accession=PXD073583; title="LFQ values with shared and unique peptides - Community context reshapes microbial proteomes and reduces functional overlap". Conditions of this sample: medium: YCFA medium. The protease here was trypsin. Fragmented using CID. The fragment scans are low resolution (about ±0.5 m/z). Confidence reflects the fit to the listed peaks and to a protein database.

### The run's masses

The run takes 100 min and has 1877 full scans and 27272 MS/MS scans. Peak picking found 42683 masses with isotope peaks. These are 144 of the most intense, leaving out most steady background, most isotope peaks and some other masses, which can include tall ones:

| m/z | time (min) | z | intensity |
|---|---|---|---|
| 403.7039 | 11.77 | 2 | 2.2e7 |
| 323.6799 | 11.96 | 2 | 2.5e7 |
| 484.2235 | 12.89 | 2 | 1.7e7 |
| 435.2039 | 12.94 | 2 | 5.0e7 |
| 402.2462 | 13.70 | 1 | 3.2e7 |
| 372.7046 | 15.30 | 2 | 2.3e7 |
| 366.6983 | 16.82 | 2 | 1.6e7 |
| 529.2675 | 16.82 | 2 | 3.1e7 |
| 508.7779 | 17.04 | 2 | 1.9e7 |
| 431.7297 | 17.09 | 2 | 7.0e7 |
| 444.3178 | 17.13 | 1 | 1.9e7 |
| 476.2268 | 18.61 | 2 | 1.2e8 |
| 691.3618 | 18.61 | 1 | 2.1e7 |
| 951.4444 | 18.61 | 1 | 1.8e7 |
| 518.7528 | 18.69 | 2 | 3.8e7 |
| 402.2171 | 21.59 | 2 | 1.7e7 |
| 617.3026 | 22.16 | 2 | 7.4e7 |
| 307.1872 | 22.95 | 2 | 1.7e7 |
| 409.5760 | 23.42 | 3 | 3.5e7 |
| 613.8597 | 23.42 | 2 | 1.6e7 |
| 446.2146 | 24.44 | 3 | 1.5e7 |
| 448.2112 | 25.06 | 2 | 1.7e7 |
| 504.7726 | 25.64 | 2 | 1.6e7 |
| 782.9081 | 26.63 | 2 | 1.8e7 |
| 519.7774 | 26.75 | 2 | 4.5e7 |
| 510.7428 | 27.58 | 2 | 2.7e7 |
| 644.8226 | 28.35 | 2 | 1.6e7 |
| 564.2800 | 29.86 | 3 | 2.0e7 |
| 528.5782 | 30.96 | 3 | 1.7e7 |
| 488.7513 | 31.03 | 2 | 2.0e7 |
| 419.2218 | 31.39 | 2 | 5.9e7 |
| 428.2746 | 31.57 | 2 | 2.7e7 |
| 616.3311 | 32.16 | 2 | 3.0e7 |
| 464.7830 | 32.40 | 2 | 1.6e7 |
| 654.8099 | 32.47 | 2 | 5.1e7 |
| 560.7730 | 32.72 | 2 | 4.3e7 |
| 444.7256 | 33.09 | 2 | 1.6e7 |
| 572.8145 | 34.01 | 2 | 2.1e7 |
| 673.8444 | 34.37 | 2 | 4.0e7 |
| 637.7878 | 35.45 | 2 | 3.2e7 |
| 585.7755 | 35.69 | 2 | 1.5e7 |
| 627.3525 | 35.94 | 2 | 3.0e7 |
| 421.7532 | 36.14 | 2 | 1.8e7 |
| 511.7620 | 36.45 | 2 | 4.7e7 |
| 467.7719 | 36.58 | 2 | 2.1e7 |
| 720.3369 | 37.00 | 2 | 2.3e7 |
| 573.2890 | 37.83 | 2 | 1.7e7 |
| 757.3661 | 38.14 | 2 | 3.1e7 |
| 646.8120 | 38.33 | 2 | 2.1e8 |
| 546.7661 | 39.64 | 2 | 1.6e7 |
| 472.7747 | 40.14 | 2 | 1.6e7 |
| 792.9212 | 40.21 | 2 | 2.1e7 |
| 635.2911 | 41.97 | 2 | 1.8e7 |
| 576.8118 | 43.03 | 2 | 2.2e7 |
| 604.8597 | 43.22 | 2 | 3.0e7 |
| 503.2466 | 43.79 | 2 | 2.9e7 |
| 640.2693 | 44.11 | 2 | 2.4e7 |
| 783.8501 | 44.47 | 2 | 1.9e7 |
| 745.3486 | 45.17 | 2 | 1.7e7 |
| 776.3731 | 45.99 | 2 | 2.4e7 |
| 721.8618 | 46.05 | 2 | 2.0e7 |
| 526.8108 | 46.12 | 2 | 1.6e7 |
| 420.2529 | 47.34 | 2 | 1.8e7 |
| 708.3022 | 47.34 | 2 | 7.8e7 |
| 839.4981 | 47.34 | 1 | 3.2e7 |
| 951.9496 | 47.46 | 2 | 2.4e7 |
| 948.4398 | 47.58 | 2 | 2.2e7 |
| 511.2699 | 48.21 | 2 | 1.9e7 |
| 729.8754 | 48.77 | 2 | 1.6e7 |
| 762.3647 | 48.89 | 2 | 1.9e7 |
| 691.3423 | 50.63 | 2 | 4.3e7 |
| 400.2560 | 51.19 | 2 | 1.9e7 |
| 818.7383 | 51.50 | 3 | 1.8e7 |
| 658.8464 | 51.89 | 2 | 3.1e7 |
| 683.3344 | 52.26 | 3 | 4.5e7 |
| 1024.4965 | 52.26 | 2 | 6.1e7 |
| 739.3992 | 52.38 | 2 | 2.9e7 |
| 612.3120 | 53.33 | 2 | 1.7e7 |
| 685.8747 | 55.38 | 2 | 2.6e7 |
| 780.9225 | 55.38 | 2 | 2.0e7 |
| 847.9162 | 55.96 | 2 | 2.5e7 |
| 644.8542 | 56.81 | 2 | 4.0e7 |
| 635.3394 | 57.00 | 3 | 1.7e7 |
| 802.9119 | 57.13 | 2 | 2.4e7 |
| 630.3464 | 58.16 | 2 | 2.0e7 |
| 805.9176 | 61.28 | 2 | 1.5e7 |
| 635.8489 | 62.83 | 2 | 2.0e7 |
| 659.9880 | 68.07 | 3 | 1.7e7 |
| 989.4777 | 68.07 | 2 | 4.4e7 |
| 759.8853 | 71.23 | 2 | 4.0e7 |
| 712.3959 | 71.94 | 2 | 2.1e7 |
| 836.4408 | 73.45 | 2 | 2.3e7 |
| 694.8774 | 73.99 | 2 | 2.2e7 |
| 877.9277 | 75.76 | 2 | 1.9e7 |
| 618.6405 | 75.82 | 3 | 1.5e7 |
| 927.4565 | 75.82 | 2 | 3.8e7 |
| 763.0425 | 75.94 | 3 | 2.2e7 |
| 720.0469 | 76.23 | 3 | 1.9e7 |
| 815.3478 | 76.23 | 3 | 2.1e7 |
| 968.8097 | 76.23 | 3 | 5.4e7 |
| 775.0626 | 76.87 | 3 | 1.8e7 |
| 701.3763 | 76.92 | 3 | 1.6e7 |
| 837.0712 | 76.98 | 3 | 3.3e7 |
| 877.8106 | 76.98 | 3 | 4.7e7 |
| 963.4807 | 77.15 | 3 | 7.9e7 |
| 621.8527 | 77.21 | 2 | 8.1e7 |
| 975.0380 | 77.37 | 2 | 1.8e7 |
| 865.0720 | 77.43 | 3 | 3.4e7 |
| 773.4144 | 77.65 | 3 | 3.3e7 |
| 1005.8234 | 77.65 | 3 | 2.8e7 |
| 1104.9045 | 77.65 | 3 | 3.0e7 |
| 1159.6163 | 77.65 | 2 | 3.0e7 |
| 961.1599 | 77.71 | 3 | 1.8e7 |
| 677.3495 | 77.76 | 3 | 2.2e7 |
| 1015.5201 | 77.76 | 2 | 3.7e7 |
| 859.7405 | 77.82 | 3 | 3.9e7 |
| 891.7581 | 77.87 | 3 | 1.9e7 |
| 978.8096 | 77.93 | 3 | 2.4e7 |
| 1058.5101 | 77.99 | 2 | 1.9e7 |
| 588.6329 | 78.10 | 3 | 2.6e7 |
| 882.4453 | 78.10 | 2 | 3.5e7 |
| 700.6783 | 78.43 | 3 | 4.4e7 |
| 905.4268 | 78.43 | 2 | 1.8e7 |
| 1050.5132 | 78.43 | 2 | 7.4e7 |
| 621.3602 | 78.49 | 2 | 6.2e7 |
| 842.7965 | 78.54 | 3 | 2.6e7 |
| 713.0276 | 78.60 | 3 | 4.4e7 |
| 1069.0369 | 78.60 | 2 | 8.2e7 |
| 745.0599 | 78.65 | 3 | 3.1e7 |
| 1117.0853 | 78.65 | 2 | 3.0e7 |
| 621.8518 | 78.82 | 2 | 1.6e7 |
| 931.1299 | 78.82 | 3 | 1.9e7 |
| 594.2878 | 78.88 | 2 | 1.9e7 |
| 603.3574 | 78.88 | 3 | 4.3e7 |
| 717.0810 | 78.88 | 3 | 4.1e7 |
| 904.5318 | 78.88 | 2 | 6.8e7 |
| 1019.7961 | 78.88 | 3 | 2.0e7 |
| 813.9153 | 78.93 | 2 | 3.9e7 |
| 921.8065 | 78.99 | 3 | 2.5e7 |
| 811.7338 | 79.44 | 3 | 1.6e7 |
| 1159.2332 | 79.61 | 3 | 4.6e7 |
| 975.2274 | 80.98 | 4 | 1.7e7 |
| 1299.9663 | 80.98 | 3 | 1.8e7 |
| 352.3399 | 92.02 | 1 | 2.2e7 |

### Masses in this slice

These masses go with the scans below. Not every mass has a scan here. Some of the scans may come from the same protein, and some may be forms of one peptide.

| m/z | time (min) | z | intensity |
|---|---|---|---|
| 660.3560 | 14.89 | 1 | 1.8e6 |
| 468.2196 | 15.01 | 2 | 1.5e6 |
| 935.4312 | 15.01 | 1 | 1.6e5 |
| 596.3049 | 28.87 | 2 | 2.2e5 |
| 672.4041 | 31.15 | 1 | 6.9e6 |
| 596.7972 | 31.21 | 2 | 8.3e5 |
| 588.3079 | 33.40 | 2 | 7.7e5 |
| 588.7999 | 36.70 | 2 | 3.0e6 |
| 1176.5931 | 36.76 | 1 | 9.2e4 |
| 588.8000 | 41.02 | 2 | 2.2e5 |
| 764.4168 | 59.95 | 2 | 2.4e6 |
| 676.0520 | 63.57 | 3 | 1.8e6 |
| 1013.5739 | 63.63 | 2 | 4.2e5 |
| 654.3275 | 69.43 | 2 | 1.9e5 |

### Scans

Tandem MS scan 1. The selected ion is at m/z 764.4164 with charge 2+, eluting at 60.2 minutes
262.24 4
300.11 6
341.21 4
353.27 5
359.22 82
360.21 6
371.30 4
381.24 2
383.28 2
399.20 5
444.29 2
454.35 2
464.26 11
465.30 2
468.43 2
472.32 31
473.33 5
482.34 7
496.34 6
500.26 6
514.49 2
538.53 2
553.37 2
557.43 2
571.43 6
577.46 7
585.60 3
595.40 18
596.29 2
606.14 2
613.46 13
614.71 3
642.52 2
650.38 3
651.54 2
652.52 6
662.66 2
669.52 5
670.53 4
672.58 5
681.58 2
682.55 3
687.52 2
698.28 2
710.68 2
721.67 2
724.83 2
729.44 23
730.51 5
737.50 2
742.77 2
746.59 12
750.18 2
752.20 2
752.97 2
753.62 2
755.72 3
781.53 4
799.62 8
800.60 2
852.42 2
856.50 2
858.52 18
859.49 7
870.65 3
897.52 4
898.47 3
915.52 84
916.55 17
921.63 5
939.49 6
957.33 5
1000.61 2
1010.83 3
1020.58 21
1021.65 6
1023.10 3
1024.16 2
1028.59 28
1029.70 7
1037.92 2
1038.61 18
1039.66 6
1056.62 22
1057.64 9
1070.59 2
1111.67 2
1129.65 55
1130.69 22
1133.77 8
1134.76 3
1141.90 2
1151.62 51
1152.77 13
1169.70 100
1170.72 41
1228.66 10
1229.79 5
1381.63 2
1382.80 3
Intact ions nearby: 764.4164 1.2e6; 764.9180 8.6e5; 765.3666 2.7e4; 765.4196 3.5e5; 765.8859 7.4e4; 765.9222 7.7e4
Best candidate: EGLVTLGEGTVIPDK (0.99)
Protein: Glucose-1-phosphate adenylyltransferase (glgC, A0A1M5XXM6, Butyrivibrio fibrisolvens)
Annotated peaks: y2 at 262.24; b3 at 300.11; y3-H2O at 341.21; y3 at 359.22; y3 iso1 at 360.21; a4 at 371.30; b4 at 399.20; y4 at 472.32; y4 iso1 at 473.33; b5-H2O at 482.34; b5 at 500.26; y5 at 571.43; b6-H2O at 595.40; b6-H2O iso1 at 596.29; b6 at 613.46; y6 at 672.58; y7 at 729.44; y7 iso1 at 730.51; b8-H2O at 781.53; b8 at 799.62; b8 iso1 at 800.60; b9 at 856.50; y8 at 858.52; y8 iso1 at 859.49; y9-H2O at 897.52; y9 at 915.52; y9 iso1 at 916.55; b10-H2O at 939.49; y10 at 1028.59; y10 iso1 at 1029.70; b11-H2O at 1038.61; b11-H2O iso1 at 1039.66; b11 at 1056.62; b11 iso1 at 1057.64; y11-H2O at 1111.67; y11 at 1129.65; y11 iso1 at 1130.69; b12-H2O at 1151.62; b12-H2O iso1 at 1152.77; b12 at 1169.70; b12 iso1 at 1170.72; y12 at 1228.66; y12 iso1 at 1229.79

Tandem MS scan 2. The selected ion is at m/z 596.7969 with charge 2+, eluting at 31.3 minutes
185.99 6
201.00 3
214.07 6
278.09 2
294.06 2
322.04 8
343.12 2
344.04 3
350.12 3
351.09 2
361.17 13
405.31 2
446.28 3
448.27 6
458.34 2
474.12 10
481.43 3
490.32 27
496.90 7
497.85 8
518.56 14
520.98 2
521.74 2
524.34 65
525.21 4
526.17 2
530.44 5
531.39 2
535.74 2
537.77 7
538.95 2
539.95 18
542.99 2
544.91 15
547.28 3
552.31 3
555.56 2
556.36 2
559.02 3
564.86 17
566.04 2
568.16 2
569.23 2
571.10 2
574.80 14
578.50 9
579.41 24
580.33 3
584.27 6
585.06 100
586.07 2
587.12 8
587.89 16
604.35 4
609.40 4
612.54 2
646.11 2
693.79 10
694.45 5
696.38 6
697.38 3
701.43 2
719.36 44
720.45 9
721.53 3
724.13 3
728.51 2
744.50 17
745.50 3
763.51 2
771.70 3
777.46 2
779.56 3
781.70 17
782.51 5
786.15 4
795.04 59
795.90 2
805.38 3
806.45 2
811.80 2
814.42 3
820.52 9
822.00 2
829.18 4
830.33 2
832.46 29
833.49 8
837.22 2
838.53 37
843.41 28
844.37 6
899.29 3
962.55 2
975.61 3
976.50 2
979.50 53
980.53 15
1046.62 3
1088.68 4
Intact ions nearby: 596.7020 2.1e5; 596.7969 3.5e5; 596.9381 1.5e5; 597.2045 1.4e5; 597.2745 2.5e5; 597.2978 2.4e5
Best candidate: NVM[Oxidation]IN[Deamidated]GVTEAK (0.98)
Protein: Glucose-1-phosphate adenylyltransferase (glgC, A0A1M5XXM6, Butyrivibrio fibrisolvens)
Annotated peaks: b2 at 214.07; b3-H2O at 343.12; b3-NH3 at 344.04; b3 at 361.17; a4 at 446.28; y4 at 448.27; b4 at 474.12; y9 2+ at 490.32; y10 2+ at 539.95; y5 at 547.28; precursor-H2O 2+ at 587.89; y6 at 604.35; y7 at 719.36; y7 iso1 at 720.45; y8-H2O at 814.42; y8 at 832.46; y8 iso1 at 833.49; y9-NH3 at 962.55; b9 at 975.61; y9 at 979.50; y9 iso1 at 980.53; b10 at 1046.62

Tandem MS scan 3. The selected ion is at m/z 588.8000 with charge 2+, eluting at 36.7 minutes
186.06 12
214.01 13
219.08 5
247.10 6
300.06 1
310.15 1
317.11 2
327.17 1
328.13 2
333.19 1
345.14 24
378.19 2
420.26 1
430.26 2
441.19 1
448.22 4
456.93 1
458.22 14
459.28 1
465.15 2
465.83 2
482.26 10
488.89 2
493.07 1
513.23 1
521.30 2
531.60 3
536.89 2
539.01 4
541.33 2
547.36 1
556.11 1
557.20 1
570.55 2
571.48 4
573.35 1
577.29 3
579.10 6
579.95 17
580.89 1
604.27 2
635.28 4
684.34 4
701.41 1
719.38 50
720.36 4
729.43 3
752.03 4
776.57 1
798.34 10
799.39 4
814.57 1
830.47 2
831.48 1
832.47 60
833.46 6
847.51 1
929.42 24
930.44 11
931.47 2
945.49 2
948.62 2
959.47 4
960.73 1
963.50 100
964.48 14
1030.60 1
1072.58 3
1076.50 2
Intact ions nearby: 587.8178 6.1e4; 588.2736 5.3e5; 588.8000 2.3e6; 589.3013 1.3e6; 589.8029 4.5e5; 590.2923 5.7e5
Relative to scan 2, this peptide measures about 15.99 Da lighter. The peaks in common include scan 2's b2, y4, y7 and y8. Moved by the same mass, divided by the ion's charge: scan 2's b3 to 345.14, b4 to 458.22, b9 to 959.47, y9 to 963.50, y9 2+ to 482.26.
Best candidate: NVMIN[Deamidated]GVTEAK (0.99)
Protein: Glucose-1-phosphate adenylyltransferase (glgC, A0A1M5XXM6, Butyrivibrio fibrisolvens)
Annotated peaks: a2 at 186.06; b2 at 214.01; a3 at 317.11; b3-NH3 at 328.13; b3 at 345.14; y4 at 448.22; b4 at 458.22; b4 iso1 at 459.28; y9 2+ at 482.26; precursor-H2O 2+ at 579.95; y7 at 719.38; y7 iso1 at 720.36; b7 at 729.43; y8 at 832.47; y8 iso1 at 833.46; y9-H2O at 945.49; b9 at 959.47; y9 at 963.50; y9 iso1 at 964.48

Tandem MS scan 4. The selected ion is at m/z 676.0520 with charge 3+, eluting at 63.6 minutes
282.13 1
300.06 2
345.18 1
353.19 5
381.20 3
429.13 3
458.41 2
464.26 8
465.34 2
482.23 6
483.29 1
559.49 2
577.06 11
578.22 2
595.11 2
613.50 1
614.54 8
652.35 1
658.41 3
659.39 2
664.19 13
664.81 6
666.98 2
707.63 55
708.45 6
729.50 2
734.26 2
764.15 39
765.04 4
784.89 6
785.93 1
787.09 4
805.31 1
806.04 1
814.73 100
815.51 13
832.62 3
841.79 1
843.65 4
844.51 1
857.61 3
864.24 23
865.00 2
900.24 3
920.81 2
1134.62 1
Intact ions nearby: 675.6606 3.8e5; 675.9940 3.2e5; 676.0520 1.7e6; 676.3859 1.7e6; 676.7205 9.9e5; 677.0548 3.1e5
Best candidate: EGLVTLGEGTVIPDKVTIGK (0.90)
Protein: Glucose-1-phosphate adenylyltransferase (glgC, A0A1M5XXM6, Butyrivibrio fibrisolvens)
Annotated peaks: b5-H2O at 482.23; b5-H2O iso1 at 483.29; y12 2+ at 614.54; y14 2+ at 707.63; y15 2+ at 764.15; y16 2+ at 814.73; y8 at 857.61; y17 2+ at 864.24

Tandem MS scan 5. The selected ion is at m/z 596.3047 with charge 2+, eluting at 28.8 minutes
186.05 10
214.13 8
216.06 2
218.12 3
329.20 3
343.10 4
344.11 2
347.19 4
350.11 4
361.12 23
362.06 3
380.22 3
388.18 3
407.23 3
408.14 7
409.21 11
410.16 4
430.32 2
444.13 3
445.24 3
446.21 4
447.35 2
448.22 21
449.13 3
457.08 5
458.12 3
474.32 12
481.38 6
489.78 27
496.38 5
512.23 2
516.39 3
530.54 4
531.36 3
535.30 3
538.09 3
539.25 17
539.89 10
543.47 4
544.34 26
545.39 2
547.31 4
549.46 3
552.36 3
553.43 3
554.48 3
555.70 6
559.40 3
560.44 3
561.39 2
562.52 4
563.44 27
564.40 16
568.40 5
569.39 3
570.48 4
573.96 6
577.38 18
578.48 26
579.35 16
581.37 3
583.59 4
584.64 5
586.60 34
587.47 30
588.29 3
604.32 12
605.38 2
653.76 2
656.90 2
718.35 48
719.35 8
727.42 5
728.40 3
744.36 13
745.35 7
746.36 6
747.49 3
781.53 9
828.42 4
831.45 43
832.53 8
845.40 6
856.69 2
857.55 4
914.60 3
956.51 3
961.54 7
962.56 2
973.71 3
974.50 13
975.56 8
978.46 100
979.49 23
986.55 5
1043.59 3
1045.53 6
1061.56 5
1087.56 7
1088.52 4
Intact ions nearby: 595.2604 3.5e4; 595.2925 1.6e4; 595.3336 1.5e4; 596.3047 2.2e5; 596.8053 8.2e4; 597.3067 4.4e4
Against scan 2, this peptide measures about 0.98 Da lighter. The peaks in common include scan 2's b2, b3, b4, y4, y5 and y6.
Best candidate: NVM[Oxidation]INGVTEAK (0.99)
Protein: Glucose-1-phosphate adenylyltransferase (glgC, A0A1M5XXM6, Butyrivibrio fibrisolvens)
Annotated peaks: a2 at 186.05; b2 at 214.13; y2 at 218.12; y3-H2O at 329.20; b3-H2O at 343.10; y3 at 347.19; b3 at 361.12; b3 iso1 at 362.06; a4 at 446.21; y4 at 448.22; y4 iso1 at 449.13; b4 at 474.32; y9 2+ at 489.78; y10 2+ at 539.25; y5 at 547.31; y6 at 604.32; y6 iso1 at 605.38; y7 at 718.35; y7 iso1 at 719.35; b7-NH3 at 727.42; b7-NH3 iso1 at 728.40; b7 at 744.36; b7 iso1 at 745.35; b8-NH3 at 828.42; y8 at 831.45; y8 iso1 at 832.53; b8 at 845.40; b9-H2O at 956.51; b9 at 974.50; b9 iso1 at 975.56; y9 at 978.46; y9 iso1 at 979.49; b10 at 1045.53

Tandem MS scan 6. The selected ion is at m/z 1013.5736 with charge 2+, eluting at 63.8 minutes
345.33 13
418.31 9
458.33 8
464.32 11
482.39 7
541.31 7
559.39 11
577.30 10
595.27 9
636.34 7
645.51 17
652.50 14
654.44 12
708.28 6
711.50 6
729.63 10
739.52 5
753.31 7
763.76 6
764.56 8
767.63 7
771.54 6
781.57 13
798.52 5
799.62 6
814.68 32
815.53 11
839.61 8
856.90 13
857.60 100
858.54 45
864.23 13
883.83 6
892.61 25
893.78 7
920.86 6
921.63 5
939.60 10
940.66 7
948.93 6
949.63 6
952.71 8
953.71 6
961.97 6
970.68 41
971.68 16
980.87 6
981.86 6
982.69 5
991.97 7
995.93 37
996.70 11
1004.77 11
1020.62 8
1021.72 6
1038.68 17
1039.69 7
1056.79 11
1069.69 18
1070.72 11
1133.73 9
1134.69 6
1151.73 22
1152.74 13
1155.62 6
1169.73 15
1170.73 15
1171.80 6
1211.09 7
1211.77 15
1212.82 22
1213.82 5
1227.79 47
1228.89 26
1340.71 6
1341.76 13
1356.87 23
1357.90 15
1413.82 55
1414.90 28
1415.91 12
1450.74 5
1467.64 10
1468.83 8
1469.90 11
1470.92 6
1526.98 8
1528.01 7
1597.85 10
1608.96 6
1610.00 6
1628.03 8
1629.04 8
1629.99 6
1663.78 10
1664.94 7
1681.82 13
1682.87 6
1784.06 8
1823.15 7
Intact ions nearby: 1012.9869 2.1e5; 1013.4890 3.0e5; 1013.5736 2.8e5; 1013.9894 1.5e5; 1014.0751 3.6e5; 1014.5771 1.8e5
Same neutral mass as scan 4, in a different charge state and at about the same time. Shared peaks include scan 4's y8, y16 2+ and y17 2+.
Best candidate: EGLVTLGEGTVIPDKVTIGK (0.99)
Protein: Glucose-1-phosphate adenylyltransferase (glgC, A0A1M5XXM6, Butyrivibrio fibrisolvens)
Annotated peaks: y4 at 418.31; b5-H2O at 482.39; y6 at 645.51; b7-H2O at 652.50; a8 at 771.54; b8-H2O at 781.57; b8 at 799.62; y16 2+ at 814.68; y8-H2O at 839.61; y8 at 857.60; y8 iso1 at 858.54; y17 2+ at 864.23; y18 2+ at 920.86; b10-H2O at 939.60; b10-H2O iso1 at 940.66; y9-H2O at 952.71; y9 at 970.68; y9 iso1 at 971.68; precursor-H2O 2+ at 1004.77; b11-H2O at 1038.68; b11-H2O iso1 at 1039.69; y10 at 1069.69; y10 iso1 at 1070.72; b12-H2O at 1151.73; b12 at 1169.73; y11 at 1170.73; y11 iso1 at 1171.80; y12 at 1227.79; y12 iso1 at 1228.89; y13 at 1356.87; y13 iso1 at 1357.90; y14 at 1413.82; y14 iso1 at 1414.90; y15 at 1526.98; y15 iso1 at 1528.01; b16 at 1608.96; y16 at 1628.03; y16 iso1 at 1629.04

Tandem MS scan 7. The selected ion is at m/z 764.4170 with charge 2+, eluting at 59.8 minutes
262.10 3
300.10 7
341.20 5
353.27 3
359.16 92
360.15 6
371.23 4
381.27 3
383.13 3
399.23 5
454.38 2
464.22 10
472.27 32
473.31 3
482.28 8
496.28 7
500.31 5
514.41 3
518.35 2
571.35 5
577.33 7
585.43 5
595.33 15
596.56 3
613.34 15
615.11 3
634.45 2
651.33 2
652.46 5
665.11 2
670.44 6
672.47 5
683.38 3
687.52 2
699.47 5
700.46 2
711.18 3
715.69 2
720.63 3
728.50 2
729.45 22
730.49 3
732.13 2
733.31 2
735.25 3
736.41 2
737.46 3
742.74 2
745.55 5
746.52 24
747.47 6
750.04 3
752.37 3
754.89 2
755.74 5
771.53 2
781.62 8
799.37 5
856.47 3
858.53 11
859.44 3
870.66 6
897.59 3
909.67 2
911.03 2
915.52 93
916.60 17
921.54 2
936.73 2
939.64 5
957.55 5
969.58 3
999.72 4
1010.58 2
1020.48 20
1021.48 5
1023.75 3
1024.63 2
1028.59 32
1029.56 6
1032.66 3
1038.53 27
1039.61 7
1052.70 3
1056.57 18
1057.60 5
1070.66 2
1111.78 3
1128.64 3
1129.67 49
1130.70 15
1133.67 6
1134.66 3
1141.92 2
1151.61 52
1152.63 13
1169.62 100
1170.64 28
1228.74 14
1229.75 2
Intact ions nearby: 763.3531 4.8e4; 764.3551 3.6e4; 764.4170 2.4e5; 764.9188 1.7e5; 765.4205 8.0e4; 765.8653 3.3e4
Same precursor as scan 1 and at about the same time. The peaks in common include that scan's y5, y6, y7, y8, y9, y10, y11 and y12.
Best candidate: EGLVTLGEGTVIPDK (0.99)
Protein: Glucose-1-phosphate adenylyltransferase (glgC, A0A1M5XXM6, Butyrivibrio fibrisolvens)
Annotated peaks: y2 at 262.10; b3 at 300.10; y3-H2O at 341.20; y3 at 359.16; y3 iso1 at 360.15; a4 at 371.23; b4-H2O at 381.27; b4 at 399.23; y4 at 472.27; y4 iso1 at 473.31; b5-H2O at 482.28; b5 at 500.31; y5 at 571.35; a6 at 585.43; b6-H2O at 595.33; b6 at 613.34; b7-H2O at 652.46; b7 at 670.44; y6 at 672.47; y7 at 729.45; y7 iso1 at 730.49; b8 at 799.37; b9 at 856.47; y8 at 858.53; y8 iso1 at 859.44; y9-H2O at 897.59; y9 at 915.52; y9 iso1 at 916.60; b10 at 957.55; y10-H2O at 1010.58; y10 at 1028.59; y10 iso1 at 1029.56; b11-H2O at 1038.53; b11-H2O iso1 at 1039.61; b11 at 1056.57; b11 iso1 at 1057.60; y11 at 1129.67; y11 iso1 at 1130.70; b12-H2O at 1151.61; b12-H2O iso1 at 1152.63; b12 at 1169.62; b12 iso1 at 1170.64; y12 at 1228.74; y12 iso1 at 1229.75

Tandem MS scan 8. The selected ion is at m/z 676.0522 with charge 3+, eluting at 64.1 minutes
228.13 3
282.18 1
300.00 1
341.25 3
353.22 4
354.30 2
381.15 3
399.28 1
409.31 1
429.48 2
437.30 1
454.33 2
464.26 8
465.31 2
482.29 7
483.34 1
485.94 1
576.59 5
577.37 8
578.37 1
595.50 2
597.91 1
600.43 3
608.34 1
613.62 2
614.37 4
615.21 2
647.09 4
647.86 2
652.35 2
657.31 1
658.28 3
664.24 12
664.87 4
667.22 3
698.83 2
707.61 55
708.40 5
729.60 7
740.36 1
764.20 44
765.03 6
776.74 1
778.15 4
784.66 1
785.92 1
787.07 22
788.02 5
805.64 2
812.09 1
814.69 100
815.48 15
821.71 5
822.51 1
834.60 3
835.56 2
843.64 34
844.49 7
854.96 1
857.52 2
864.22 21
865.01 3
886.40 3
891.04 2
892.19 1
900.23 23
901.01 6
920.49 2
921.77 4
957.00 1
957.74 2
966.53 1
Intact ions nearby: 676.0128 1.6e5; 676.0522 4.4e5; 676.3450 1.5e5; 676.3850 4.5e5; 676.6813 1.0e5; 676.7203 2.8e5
The same precursor as scan 4 and at about the same time. The peaks in common include scan 4's y8, y14 2+, y15 2+, y16 2+ and y17 2+.
Best candidate: EGLVTLGEGTVIPDKVTIGK (0.99)
Protein: Glucose-1-phosphate adenylyltransferase (glgC, A0A1M5XXM6, Butyrivibrio fibrisolvens)
Annotated peaks: b5-H2O at 482.29; b5-H2O iso1 at 483.34; y14 2+ at 707.61; y15 2+ at 764.20; y16 2+ at 814.69; y8 at 857.52; y17 2+ at 864.22

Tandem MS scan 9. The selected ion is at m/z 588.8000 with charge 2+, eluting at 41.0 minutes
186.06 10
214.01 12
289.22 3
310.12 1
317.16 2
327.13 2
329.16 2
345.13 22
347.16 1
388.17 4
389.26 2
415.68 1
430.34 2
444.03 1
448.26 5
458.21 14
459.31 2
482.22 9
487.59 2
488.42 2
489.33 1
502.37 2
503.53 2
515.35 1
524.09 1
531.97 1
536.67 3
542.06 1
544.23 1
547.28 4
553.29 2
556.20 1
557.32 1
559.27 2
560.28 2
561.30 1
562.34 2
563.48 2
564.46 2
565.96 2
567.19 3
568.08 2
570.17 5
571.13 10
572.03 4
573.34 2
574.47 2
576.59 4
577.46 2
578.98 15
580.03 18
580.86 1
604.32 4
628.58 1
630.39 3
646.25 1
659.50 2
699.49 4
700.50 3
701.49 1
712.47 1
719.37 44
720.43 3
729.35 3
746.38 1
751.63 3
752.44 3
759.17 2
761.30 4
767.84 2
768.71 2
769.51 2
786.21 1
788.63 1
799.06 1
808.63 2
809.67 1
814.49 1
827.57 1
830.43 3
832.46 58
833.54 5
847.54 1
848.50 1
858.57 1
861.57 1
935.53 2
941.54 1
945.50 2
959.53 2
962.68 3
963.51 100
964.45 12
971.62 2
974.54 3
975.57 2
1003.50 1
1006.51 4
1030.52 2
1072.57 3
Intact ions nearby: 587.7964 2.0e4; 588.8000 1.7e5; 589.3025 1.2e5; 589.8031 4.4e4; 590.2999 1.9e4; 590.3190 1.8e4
Same precursor as scan 3, but 4 min later. Shared peaks include that scan's b4, b7, b9, y4, y7, y8, y9 and y9 2+.
Best candidate: NVMIN[Deamidated]GVTEAK (0.99)
Protein: Glucose-1-phosphate adenylyltransferase (glgC, A0A1M5XXM6, Butyrivibrio fibrisolvens)
Annotated peaks: a2 at 186.06; b2 at 214.01; b3 at 345.13; y4 at 448.26; b4 at 458.21; b4 iso1 at 459.31; y9 2+ at 482.22; y5 at 547.28; b5 at 573.34; precursor-H2O 2+ at 580.03; y6 at 604.32; b6 at 630.39; y7 at 719.37; y7 iso1 at 720.43; b7 at 729.35; b8 at 830.43; y8 at 832.46; y8 iso1 at 833.54; b9 at 959.53; y9 at 963.51; y9 iso1 at 964.45; b10 at 1030.52

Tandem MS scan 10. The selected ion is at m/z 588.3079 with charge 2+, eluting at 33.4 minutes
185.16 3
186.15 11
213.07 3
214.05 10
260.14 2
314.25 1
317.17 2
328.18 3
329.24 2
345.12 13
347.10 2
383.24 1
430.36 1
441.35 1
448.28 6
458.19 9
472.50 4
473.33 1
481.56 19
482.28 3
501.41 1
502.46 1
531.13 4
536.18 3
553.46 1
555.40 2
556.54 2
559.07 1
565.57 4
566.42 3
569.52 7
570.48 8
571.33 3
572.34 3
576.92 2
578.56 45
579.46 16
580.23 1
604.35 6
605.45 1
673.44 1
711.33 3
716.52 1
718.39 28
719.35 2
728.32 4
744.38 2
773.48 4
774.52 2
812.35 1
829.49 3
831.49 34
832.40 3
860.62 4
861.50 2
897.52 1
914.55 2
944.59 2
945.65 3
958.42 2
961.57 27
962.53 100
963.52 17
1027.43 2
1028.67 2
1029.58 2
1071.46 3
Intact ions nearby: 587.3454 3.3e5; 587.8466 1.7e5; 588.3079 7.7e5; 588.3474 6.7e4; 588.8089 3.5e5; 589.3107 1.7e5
Relative to scan 3, this peptide measures about 0.98 Da lighter. Shared peaks include that scan's b2, b3, b4 and y4.
Best candidate: NVMINGVTEAK (0.99)
Protein: Glucose-1-phosphate adenylyltransferase (glgC, A0A1M5XXM6, Butyrivibrio fibrisolvens)
Annotated peaks: a2 at 186.15; b2 at 214.05; b3-NH3 at 328.18; b3 at 345.12; y3 at 347.10; y4 at 448.28; b4 at 458.19; y9 2+ at 481.56; b5 at 572.34; y6 at 604.35; y6 iso1 at 605.45; b7-NH3 at 711.33; y7 at 718.39; y7 iso1 at 719.35; b7 at 728.32; b8 at 829.49; y8 at 831.49; y8 iso1 at 832.40; y9 at 962.53; y9 iso1 at 963.52; b10 at 1029.58

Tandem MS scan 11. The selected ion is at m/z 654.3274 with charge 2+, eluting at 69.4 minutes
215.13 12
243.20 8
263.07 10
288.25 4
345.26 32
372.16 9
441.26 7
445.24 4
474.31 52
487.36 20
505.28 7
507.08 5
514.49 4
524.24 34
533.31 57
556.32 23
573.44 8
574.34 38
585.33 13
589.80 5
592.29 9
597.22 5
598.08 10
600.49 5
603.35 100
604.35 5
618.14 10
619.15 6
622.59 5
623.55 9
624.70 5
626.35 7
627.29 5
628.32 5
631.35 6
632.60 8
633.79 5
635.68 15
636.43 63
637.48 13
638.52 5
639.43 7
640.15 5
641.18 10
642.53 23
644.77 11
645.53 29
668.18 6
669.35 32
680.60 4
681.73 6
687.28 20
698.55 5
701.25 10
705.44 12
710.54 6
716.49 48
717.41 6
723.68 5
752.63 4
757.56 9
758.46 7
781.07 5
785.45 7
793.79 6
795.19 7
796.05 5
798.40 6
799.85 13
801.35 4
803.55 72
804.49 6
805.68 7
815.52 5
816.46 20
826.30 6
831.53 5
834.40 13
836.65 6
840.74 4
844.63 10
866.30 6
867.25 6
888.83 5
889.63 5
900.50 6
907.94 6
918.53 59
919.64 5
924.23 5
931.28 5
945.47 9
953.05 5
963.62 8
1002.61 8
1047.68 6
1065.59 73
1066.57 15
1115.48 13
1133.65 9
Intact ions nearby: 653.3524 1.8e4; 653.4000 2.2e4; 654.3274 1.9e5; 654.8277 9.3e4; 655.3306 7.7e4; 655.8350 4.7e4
Best candidate: EIFDSLEEGLR (0.99)
Protein: EAL domain, c-di-GMP-specific phosphodiesterase class I (Or its enzymatically inactive variant) (SAMN02745229_03662, A0A1M6E5J0, Butyrivibrio fibrisolvens)
Annotated peaks: a2 at 215.13; b2 at 243.20; y2 at 288.25; y3 at 345.26; b3-H2O at 372.16; y4 at 474.31; b4-H2O at 487.36; b4 at 505.28; y9 2+ at 533.31; b5-H2O at 574.34; y5-H2O at 585.33; b5 at 592.29; y5 at 603.35; y5 iso1 at 604.35; precursor-H2O 2+ at 645.53; b6-H2O at 687.28; b6 at 705.44; y6 at 716.49; y6 iso1 at 717.41; y7-H2O at 785.45; y7 at 803.55; y7 iso1 at 804.49; b7-H2O at 816.46; b7 at 834.40; y8-H2O at 900.50; y8 at 918.53; y8 iso1 at 919.64; b8-H2O at 945.47; b8 at 963.62; y9 at 1065.59; y9 iso1 at 1066.57; b10-H2O at 1115.48; b10 at 1133.65

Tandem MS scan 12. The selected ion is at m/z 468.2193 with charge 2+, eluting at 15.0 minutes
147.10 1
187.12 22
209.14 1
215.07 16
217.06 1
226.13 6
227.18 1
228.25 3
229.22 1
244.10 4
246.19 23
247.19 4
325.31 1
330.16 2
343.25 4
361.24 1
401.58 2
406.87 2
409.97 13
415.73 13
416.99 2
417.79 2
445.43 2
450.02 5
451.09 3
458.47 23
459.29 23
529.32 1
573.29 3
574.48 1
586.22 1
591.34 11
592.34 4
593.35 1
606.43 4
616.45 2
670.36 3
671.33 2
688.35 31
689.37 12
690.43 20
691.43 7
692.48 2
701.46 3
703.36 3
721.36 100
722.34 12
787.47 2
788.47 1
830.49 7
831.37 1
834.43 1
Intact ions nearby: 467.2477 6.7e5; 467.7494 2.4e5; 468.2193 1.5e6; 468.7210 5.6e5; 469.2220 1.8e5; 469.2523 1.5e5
Best candidate: TLDKAGDES (0.99)
Protein: Glucose-1-phosphate adenylyltransferase (glgC, A0A1M5XXM6, Butyrivibrio fibrisolvens)
Annotated peaks: a2 at 187.12; b2 at 215.07; b3 at 330.16; b8 2+ at 415.73; b4 at 458.47; y6 at 606.43; b7 at 701.46; y7-H2O at 703.36; y7 at 721.36; y7 iso1 at 722.34; b8 at 830.49; b8 iso1 at 831.37

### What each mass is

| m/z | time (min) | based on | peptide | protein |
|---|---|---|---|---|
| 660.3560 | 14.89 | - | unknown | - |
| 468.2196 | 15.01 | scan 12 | TLDKAGDES | glgC |
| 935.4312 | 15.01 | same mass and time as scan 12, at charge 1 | TLDKAGDES | glgC |
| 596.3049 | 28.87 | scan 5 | NVM[Oxidation]INGVTEAK | glgC |
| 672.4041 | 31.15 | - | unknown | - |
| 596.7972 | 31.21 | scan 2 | NVM[Oxidation]IN[Deamidated]GVTEAK | glgC |
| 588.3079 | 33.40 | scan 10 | NVMINGVTEAK | glgC |
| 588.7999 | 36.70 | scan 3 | NVMIN[Deamidated]GVTEAK | glgC |
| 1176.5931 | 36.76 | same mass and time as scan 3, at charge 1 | NVMIN[Deamidated]GVTEAK | glgC |
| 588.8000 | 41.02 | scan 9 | NVMIN[Deamidated]GVTEAK | glgC |
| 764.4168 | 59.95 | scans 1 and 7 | EGLVTLGEGTVIPDK | glgC |
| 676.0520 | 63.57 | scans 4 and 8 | EGLVTLGEGTVIPDKVTIGK | glgC |
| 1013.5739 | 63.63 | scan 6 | EGLVTLGEGTVIPDKVTIGK | glgC |
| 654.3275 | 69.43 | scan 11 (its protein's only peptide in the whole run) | EIFDSLEEGLR | EAL domain, c-di-GMP-specific phosphodiesterase class I (Or its enzymatically inactive variant) (A0A1M6E5J0) (rests on one peptide) |

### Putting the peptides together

- Scans 1, 2, 3, 4, 5, 6, 7, 8, 9, 10 and 12: 4 peptides of Glucose-1-phosphate adenylyltransferase (glgC, A0A1M5XXM6, Butyrivibrio fibrisolvens). These scans cover residues 374-404 and 416-424 of its 424 residues.